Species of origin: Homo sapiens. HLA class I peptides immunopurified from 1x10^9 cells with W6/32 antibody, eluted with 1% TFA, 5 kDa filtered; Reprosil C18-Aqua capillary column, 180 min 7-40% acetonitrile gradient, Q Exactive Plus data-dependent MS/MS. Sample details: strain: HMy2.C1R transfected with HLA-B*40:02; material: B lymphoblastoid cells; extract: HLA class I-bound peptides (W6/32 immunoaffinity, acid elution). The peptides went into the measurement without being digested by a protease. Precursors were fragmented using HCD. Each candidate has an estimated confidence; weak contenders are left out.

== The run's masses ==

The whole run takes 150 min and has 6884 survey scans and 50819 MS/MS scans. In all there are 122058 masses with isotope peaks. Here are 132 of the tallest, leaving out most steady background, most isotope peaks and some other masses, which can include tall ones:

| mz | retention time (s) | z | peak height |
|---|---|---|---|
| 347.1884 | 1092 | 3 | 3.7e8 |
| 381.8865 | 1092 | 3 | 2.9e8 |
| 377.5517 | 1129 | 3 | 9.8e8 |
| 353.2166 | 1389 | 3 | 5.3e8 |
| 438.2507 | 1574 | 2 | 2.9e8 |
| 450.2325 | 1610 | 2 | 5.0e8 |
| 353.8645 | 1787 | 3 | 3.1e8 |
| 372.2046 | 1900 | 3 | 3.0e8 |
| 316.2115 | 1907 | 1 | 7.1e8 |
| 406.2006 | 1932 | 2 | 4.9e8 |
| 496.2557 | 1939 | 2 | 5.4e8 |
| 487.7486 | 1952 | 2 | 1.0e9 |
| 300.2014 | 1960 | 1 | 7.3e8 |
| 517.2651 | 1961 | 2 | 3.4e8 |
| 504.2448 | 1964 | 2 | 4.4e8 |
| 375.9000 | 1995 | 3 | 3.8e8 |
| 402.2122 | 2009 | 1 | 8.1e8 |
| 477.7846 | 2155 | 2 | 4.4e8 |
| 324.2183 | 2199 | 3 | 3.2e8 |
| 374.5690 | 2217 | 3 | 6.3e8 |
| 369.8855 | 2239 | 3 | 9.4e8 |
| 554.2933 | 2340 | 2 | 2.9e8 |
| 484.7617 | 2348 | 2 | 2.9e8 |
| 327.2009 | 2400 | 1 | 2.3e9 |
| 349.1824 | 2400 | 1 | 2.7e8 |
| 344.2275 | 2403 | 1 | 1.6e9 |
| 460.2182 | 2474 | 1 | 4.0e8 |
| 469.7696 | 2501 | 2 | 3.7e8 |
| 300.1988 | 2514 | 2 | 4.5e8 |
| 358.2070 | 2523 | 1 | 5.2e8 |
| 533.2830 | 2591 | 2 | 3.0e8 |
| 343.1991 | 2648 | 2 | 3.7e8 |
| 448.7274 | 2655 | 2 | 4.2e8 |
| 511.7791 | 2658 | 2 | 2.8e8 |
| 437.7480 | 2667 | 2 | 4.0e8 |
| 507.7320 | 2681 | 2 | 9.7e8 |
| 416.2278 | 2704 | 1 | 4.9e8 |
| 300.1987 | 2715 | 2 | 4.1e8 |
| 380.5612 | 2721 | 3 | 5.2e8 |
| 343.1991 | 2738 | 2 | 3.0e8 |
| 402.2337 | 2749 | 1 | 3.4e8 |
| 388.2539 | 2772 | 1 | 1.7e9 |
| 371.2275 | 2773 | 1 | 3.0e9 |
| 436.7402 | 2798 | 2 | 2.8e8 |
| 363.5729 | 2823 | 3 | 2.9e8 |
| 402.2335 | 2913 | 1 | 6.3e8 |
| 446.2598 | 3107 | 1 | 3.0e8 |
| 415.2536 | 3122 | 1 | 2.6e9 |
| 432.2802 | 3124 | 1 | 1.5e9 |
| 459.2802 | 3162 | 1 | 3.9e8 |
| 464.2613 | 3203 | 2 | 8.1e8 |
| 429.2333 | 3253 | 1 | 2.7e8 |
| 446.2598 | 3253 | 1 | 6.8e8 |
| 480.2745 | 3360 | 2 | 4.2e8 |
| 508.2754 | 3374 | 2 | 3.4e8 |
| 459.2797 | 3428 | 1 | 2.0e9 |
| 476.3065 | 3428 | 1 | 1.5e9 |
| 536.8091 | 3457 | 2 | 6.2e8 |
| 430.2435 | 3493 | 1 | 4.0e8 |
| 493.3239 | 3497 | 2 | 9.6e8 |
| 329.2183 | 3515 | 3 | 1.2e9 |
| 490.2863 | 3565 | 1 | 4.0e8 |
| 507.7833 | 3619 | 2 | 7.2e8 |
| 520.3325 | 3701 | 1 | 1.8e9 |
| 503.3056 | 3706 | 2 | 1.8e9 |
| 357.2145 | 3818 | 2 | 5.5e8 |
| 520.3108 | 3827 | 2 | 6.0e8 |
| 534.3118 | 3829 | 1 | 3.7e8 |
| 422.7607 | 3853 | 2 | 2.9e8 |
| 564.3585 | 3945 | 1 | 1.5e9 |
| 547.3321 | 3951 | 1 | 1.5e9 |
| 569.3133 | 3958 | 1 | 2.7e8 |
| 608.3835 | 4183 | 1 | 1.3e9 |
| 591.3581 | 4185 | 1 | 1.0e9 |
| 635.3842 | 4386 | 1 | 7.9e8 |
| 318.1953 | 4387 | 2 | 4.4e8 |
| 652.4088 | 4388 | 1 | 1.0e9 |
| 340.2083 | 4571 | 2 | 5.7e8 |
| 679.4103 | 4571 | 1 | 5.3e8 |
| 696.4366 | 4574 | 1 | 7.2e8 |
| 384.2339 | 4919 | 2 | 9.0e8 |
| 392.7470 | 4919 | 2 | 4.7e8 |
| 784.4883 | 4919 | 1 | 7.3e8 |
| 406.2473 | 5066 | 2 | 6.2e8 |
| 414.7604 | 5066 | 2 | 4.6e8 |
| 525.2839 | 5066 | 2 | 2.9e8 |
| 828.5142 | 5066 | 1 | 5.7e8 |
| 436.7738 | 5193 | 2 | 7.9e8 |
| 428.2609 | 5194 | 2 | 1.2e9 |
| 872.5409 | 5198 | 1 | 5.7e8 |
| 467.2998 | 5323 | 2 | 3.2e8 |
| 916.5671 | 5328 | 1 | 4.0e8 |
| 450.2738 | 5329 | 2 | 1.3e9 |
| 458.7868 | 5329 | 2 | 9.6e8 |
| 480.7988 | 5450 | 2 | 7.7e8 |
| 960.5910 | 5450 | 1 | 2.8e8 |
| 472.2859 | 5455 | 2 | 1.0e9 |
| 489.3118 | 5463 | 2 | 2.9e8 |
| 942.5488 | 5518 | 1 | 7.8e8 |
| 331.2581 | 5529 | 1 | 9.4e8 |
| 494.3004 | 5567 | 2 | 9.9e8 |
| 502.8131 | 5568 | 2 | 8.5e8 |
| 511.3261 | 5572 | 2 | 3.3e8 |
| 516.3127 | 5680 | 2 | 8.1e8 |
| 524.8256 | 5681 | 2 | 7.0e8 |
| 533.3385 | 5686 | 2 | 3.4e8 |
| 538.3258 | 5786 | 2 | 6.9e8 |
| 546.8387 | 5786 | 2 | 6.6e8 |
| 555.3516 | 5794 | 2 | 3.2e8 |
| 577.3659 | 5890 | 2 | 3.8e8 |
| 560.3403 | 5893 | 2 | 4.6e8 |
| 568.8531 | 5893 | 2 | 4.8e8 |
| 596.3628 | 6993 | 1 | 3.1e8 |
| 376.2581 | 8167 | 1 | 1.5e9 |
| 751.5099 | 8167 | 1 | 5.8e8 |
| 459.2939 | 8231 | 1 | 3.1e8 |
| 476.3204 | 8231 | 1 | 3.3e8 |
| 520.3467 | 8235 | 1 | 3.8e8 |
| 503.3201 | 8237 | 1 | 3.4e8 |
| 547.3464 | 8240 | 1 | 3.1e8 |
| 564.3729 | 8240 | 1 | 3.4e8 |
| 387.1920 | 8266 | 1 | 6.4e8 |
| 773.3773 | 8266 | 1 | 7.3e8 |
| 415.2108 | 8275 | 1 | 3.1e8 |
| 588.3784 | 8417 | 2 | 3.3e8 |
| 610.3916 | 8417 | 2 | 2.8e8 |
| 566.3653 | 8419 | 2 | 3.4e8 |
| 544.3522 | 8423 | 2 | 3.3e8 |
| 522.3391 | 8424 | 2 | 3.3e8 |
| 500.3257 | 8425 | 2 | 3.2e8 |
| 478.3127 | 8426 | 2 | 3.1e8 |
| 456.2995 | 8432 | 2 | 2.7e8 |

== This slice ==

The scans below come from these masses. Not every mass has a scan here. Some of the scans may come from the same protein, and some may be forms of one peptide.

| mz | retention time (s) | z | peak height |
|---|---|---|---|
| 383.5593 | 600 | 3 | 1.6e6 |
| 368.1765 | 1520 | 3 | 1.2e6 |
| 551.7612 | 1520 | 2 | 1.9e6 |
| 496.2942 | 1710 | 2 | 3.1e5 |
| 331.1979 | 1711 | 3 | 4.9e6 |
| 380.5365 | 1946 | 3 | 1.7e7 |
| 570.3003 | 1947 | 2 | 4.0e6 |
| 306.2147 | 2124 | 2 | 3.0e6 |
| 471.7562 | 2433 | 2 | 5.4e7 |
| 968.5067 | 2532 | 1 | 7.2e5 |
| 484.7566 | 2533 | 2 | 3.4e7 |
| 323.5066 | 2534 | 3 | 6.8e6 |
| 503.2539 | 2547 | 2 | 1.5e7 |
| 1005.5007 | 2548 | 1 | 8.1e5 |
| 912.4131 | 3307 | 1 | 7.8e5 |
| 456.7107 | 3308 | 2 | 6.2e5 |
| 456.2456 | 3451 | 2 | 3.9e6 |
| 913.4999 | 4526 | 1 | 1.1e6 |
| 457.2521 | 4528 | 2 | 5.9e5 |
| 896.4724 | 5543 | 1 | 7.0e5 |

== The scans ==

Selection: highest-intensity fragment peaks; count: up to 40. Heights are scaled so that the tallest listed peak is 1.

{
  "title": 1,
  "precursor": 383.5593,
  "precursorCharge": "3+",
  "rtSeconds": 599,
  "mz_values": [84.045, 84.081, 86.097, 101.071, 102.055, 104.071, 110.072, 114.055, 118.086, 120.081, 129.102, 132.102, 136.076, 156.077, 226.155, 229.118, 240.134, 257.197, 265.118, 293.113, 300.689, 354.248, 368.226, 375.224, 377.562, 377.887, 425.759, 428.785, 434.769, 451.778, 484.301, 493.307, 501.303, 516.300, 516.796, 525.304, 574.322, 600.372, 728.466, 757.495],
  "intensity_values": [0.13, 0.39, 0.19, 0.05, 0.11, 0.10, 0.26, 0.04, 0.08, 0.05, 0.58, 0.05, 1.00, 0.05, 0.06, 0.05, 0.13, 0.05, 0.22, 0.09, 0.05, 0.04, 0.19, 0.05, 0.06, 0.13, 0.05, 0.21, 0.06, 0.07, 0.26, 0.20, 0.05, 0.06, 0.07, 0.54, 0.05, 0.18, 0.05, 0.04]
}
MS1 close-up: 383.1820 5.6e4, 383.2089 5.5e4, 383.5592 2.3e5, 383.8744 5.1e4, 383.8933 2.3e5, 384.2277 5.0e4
Suggested sequence: YEKKPKKEV (almost certain)
Protein: Large ribosomal subunit protein uL18 (RPL5, P46777)
Annotated peaks: 118.086 y1, 375.224 y3, 600.372 y5, 300.689 y5++, 728.466 y6, 428.785 y7++, 493.307 y8++, 293.113 b2, 451.778 b7++, 516.300 b8++, 229.118 y2-H2O, 484.301 y8-H2O++, 265.118 a2, 377.887 precursor-NH3+++, 226.155 KP internal, 257.197 KK internal, 354.248 KKP internal, 84.045 E-H2O immonium, 84.081 K-NH3 immonium, 102.055 E immonium, 136.076 Y immonium

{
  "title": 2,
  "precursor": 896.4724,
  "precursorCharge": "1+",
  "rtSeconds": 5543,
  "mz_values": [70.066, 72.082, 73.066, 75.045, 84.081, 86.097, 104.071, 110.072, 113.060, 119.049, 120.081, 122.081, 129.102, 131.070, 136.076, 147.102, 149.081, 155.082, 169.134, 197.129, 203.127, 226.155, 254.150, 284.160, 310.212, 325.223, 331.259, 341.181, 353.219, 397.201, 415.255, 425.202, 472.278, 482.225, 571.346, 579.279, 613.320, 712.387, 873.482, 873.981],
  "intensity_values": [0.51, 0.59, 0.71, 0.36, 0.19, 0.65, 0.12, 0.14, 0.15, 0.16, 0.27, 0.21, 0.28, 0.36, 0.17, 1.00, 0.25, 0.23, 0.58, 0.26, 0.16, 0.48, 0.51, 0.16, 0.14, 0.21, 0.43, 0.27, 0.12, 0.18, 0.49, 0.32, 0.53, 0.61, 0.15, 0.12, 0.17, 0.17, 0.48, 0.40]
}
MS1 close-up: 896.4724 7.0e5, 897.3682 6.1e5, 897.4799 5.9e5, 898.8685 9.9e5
Suggested sequence: (-17.03)-QDVVGPVSL (almost certain)
Protein: A-kinase anchor protein 13 (AKAP13, Q12802)
Annotated peaks: 415.255 y4, 472.278 y5, 571.346 y6, 425.202 b4, 482.225 b5, 579.279 b6, 254.150 VGP internal, 284.160 PVS internal, 341.181 GPVS internal, 353.219 VVGP internal, 70.066 P immonium, 72.082 V immonium, 86.097 L/I immonium

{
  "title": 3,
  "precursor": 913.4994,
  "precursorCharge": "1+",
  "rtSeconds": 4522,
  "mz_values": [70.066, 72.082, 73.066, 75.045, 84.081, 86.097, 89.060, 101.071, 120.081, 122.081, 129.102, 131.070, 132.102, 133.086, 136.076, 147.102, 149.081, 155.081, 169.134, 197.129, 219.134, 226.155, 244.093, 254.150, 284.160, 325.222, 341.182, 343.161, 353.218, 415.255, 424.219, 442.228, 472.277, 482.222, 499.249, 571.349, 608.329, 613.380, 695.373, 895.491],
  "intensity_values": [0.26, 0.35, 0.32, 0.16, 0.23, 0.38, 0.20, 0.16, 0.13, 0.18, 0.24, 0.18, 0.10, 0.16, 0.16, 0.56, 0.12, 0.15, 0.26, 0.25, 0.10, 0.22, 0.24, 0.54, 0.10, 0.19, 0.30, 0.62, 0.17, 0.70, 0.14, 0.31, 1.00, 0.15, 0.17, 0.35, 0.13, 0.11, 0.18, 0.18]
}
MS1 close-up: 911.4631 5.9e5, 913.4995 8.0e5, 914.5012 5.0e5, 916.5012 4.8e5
Against scan 2, the neutral mass is about 17.03 Da heavier. Shared peaks include that scan's y4, y5 and y6. Moved by the same mass: scan 2's b4 to 442.228, b5 to 499.249.
Suggested sequence: QDVVGPVSL (highly likely)
Protein: A-kinase anchor protein 13 (AKAP13, Q12802)
Annotated peaks: 132.102 y1, 219.134 y2, 415.255 y4, 472.277 y5, 571.349 y6, 244.093 b2, 343.161 b3, 442.228 b4, 499.249 b5, 695.373 b7, 424.219 b4-H2O, 482.222 b5-NH3, 101.071 a1, 895.491 precursor-H2O, 155.081 GP internal, 169.134 PV-CO internal, 197.129 PV internal, 254.150 VGP internal, 284.160 PVS internal, 341.182 GPVS internal, 353.218 VVGP internal, 70.066 P immonium, 72.082 V immonium, 86.097 L/I immonium

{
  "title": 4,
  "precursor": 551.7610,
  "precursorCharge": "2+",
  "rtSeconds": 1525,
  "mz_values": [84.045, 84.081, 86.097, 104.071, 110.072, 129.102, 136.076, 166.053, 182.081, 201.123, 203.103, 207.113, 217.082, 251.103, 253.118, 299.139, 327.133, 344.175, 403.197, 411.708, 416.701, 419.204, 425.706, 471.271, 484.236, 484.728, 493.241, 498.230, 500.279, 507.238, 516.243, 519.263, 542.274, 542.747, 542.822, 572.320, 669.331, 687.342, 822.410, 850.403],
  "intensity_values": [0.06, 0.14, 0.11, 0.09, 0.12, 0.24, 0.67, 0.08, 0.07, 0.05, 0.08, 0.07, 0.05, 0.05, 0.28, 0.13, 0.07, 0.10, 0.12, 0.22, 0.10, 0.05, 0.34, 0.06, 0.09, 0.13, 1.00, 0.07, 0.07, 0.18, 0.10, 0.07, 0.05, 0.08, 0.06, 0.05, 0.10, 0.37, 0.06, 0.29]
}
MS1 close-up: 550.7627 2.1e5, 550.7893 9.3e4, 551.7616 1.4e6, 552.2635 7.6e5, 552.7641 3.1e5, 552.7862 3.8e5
Suggested sequence: REGKTDYYA (almost certain)
Protein: Large ribosomal subunit protein uL18 (RPL5, P46777)
Annotated peaks: 253.118 y2, 471.271 b4, 572.320 b5, 687.342 b6, 344.175 b6++, 850.403 b7, 425.706 b7++, 507.238 b8++, 669.331 b6-H2O, 416.701 b7-H2O++, 498.230 b8-H2O++, 822.410 a7, 217.082 TD internal, 299.139 YY-CO internal, 327.133 YY internal, 84.045 E-H2O immonium, 84.081 K-NH3 immonium, 136.076 Y immonium

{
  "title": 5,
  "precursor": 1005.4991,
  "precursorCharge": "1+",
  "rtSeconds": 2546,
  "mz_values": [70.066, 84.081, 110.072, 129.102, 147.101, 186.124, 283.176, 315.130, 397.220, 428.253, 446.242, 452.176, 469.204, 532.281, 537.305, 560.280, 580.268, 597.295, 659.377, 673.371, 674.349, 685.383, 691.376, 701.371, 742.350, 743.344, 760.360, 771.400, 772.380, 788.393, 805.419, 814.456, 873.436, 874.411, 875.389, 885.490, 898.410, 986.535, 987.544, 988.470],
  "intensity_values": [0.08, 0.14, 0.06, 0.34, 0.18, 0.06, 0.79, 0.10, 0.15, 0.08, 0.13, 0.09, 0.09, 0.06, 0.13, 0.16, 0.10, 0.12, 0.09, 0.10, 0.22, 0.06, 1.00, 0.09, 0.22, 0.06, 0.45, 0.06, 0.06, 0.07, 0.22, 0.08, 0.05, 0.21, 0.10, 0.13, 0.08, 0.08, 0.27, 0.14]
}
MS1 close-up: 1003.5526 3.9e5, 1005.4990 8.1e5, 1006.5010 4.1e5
Suggested sequence: AENPGKYNI (almost certain)
Protein: Heterogeneous nuclear ribonucleoprotein U (HNRNPU, Q00839)
Annotated peaks: 537.305 y4, 691.376 y6, 805.419 y7, 315.130 b3, 469.204 b5, 597.295 b6, 760.360 b7, 874.411 b8, 674.349 y6-NH3, 788.393 y7-NH3, 452.176 b5-NH3, 580.268 b6-NH3, 742.350 b7-H2O, 743.344 b7-NH3, 988.470 precursor-NH3, 186.124 GK internal, 283.176 PGK internal, 397.220 NPGK internal, 446.242 PGKY internal, 560.280 PGKYN internal, 70.066 P immonium, 84.081 K-NH3 immonium

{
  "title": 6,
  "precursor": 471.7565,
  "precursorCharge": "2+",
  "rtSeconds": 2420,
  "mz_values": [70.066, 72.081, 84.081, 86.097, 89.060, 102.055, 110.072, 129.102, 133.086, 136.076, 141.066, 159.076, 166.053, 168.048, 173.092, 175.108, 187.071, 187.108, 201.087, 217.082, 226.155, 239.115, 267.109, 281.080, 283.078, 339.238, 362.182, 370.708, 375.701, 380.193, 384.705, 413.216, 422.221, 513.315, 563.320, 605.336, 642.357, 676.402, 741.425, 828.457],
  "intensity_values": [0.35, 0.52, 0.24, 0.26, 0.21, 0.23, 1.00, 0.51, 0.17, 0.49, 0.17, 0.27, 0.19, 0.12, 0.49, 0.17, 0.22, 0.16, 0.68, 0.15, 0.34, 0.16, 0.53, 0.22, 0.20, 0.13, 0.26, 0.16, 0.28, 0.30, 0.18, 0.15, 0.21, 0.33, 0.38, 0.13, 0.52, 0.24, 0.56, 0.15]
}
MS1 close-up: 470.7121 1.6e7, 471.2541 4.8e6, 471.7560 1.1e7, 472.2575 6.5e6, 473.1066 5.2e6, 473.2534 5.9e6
Suggested sequence: HELPKYGV (almost certain)
Protein: Large ribosomal subunit protein uL18 (RPL5, P46777)
Annotated peaks: 175.108 y2, 563.320 y5, 676.402 y6, 267.109 b2, 380.193 b3, 605.336 b5, 384.705 b6++, 413.216 b7++, 362.182 b3-H2O, 375.701 b6-H2O++, 239.115 a2, 226.155 PK internal, 339.238 LPK internal, 70.066 P immonium, 72.081 V immonium, 84.081 K-NH3 immonium, 86.097 L/I immonium, 102.055 E immonium, 110.072 H immonium, 136.076 Y immonium

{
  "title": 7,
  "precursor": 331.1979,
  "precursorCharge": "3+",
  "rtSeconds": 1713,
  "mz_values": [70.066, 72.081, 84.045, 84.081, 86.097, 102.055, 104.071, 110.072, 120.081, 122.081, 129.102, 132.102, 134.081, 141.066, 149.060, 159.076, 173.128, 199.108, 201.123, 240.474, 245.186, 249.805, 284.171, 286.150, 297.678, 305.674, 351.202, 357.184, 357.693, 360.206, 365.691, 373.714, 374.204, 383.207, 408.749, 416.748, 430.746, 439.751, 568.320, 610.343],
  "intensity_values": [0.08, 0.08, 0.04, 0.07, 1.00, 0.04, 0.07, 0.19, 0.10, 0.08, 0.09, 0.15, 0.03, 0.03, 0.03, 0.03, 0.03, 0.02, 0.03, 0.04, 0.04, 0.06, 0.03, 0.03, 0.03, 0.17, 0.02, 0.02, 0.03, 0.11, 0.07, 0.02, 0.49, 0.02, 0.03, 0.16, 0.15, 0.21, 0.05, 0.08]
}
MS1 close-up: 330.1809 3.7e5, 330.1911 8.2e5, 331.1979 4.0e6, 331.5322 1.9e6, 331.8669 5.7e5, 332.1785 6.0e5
Suggested sequence: REAPRHLL (almost certain)
Protein: Ribonuclease P protein subunit p40 (RPP40, O75818)
Annotated peaks: 132.102 y1, 245.186 y2, 286.150 b2, 357.184 b3, 610.343 b5, 305.674 b5++, 374.204 b6++, 430.746 b7++, 365.691 b6-NH3++, 70.066 P immonium, 84.045 E-H2O immonium, 86.097 L/I immonium, 102.055 E immonium, 110.072 H immonium

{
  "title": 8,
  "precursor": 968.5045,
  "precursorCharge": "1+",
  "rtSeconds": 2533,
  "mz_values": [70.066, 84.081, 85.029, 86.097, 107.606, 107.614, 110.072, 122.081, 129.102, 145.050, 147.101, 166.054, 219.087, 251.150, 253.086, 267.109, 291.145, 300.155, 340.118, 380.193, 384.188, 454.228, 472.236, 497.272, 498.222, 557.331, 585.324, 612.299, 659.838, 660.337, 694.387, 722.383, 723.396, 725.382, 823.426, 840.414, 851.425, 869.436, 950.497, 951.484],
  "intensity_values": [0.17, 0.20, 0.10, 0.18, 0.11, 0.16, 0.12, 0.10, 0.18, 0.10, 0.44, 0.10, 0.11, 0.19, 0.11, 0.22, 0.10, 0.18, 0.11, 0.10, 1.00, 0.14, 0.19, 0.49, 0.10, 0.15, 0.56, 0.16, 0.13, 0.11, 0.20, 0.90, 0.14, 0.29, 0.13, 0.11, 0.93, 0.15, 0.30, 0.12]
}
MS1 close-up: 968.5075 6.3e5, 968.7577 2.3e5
Suggested sequence: KDIDIHEV (almost certain)
Protein: Heterogeneous nuclear ribonucleoprotein U (HNRNPU, Q00839)
Annotated peaks: 384.188 y3, 497.272 y4, 612.299 y5, 725.382 y6, 840.414 y7, 472.236 b4, 585.324 b5, 722.383 b6, 851.425 b7, 454.228 b4-H2O, 557.331 a5, 694.387 a6, 823.426 a7, 950.497 precursor-H2O, 951.484 precursor-NH3, 251.150 IH internal, 267.109 HE internal, 380.193 IHE internal, 84.081 K-NH3 immonium, 86.097 L/I immonium, 110.072 H immonium

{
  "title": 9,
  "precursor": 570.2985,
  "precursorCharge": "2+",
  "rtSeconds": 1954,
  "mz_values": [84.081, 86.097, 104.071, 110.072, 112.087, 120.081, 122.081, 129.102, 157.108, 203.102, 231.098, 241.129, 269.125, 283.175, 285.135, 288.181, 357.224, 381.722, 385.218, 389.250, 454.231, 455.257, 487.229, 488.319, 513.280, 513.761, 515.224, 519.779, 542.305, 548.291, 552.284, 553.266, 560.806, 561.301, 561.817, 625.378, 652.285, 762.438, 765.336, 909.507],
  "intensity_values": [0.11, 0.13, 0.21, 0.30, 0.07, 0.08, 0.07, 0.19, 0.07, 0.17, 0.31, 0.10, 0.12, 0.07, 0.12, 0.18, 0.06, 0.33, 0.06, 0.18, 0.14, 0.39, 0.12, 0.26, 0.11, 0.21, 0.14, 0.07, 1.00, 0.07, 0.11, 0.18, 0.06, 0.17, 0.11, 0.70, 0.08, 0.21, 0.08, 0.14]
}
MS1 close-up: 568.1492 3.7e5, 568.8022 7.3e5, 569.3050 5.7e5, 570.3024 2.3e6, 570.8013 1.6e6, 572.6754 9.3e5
Suggested sequence: TEFHHVRTL (almost certain)
Protein: A-kinase anchor protein 13 (AKAP13, Q12802)
Annotated peaks: 389.250 y3, 488.319 y4, 625.378 y5, 762.438 y6, 381.722 y6++, 909.507 y7, 455.257 y7++, 519.779 y8++, 231.098 b2, 515.224 b4, 652.285 b5, 454.231 b7++, 203.102 a2, 487.229 a4, 561.301 precursor-H2O++, 285.135 FH internal, 357.224 VRT internal, 86.097 L/I immonium, 110.072 H immonium, 112.087 R-NH3 immonium, 120.081 F immonium

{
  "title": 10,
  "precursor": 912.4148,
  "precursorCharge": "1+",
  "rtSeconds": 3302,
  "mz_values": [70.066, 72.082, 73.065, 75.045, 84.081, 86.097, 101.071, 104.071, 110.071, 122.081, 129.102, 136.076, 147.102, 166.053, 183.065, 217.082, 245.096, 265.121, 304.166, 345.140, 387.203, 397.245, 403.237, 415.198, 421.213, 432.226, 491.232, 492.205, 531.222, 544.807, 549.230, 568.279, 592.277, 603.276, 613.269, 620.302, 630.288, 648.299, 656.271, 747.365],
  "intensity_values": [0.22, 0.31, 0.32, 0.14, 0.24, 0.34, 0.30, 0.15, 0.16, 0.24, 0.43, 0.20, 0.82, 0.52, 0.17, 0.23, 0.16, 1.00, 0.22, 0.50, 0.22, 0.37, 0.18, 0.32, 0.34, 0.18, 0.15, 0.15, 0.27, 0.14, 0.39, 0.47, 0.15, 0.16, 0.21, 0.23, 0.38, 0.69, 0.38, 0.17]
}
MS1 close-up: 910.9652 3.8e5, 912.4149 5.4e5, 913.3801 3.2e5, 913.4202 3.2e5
Suggested sequence: SEQFGVVM(+15.99) (almost certain)
Protein: Protein diaphanous homolog 1 (DIAPH1, O60610)
Annotated peaks: 166.053 y1, 265.121 y2, 421.213 y4, 568.279 y5, 217.082 b2, 345.140 b3, 492.205 b4, 549.230 b5, 648.299 b6, 747.365 b7, 531.222 b5-H2O, 630.288 b6-H2O, 620.302 a6, 304.166 FGV internal, 403.237 FGVV internal, 432.226 QFGV internal, 72.082 V immonium, 101.071 Q immonium

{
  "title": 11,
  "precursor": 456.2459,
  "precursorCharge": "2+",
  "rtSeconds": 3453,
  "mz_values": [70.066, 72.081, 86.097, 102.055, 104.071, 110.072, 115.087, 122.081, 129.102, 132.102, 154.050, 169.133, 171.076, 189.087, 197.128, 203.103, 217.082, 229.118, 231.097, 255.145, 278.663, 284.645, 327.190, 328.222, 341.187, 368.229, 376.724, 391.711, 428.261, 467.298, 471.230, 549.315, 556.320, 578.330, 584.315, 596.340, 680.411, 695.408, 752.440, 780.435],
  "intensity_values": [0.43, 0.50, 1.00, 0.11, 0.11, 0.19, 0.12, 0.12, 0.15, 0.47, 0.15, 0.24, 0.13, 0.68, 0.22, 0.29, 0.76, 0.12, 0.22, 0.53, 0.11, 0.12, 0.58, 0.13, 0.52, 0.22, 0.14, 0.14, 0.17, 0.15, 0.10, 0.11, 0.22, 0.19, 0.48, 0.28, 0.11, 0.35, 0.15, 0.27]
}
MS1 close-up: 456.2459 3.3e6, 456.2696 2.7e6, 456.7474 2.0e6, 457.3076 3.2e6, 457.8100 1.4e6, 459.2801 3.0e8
Suggested sequence: SEVEVIHV (almost certain)
Protein: Dipeptidyl peptidase 9 (DPP9, Q86TI2)
Annotated peaks: 255.145 y2, 368.229 y3, 467.298 y4, 596.340 y5, 695.408 y6, 217.082 b2, 578.330 y5-H2O, 189.087 a2, 229.118 EV internal, 72.081 V immonium, 86.097 L/I immonium, 102.055 E immonium, 110.072 H immonium

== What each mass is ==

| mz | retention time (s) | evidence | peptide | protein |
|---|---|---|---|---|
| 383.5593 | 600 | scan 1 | YEKKPKKEV | RPL5 |
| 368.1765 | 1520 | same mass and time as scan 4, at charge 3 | REGKTDYYA | RPL5 |
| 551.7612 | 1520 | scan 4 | REGKTDYYA | RPL5 |
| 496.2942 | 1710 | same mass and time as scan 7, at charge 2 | REAPRHLL | RPP40 |
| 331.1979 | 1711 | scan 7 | REAPRHLL | RPP40 |
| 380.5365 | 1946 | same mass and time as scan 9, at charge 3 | TEFHHVRTL | AKAP13 |
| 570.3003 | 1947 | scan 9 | TEFHHVRTL | AKAP13 |
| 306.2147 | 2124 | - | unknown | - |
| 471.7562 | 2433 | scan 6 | HELPKYGV | RPL5 |
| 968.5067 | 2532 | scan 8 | KDIDIHEV | HNRNPU |
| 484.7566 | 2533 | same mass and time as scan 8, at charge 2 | KDIDIHEV | HNRNPU |
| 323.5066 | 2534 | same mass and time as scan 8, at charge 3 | KDIDIHEV | HNRNPU |
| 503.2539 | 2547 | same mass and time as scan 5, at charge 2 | AENPGKYNI | HNRNPU |
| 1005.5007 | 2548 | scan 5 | AENPGKYNI | HNRNPU |
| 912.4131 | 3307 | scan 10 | SEQFGVVM(+15.99) | DIAPH1 |
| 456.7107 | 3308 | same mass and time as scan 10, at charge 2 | SEQFGVVM(+15.99) | DIAPH1 |
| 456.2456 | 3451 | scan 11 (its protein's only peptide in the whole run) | SEVEVIHV | DPP9 (rests on one peptide) |
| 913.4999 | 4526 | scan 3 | QDVVGPVSL | AKAP13 |
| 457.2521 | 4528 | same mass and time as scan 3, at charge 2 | QDVVGPVSL | AKAP13 |
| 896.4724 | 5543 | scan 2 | (-17.03)-QDVVGPVSL | AKAP13 |

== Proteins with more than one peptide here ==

- Scans 1, 4 and 6: 3 peptides of Large ribosomal subunit protein uL18 (RPL5, P46777). These scans cover residues 24-32, 81-88 and 253-261 of its 297 residues.
- Scans 2, 3 and 9: 2 peptides of A-kinase anchor protein 13 (AKAP13, Q12802). These scans cover residues 2005-2013 and 2453-2461 of its 2813 residues.
- Scans 5 and 8: 2 peptides of Heterogeneous nuclear ribonucleoprotein U (HNRNPU, Q00839). These scans cover residues 352-359 and 519-527 of its 825 residues.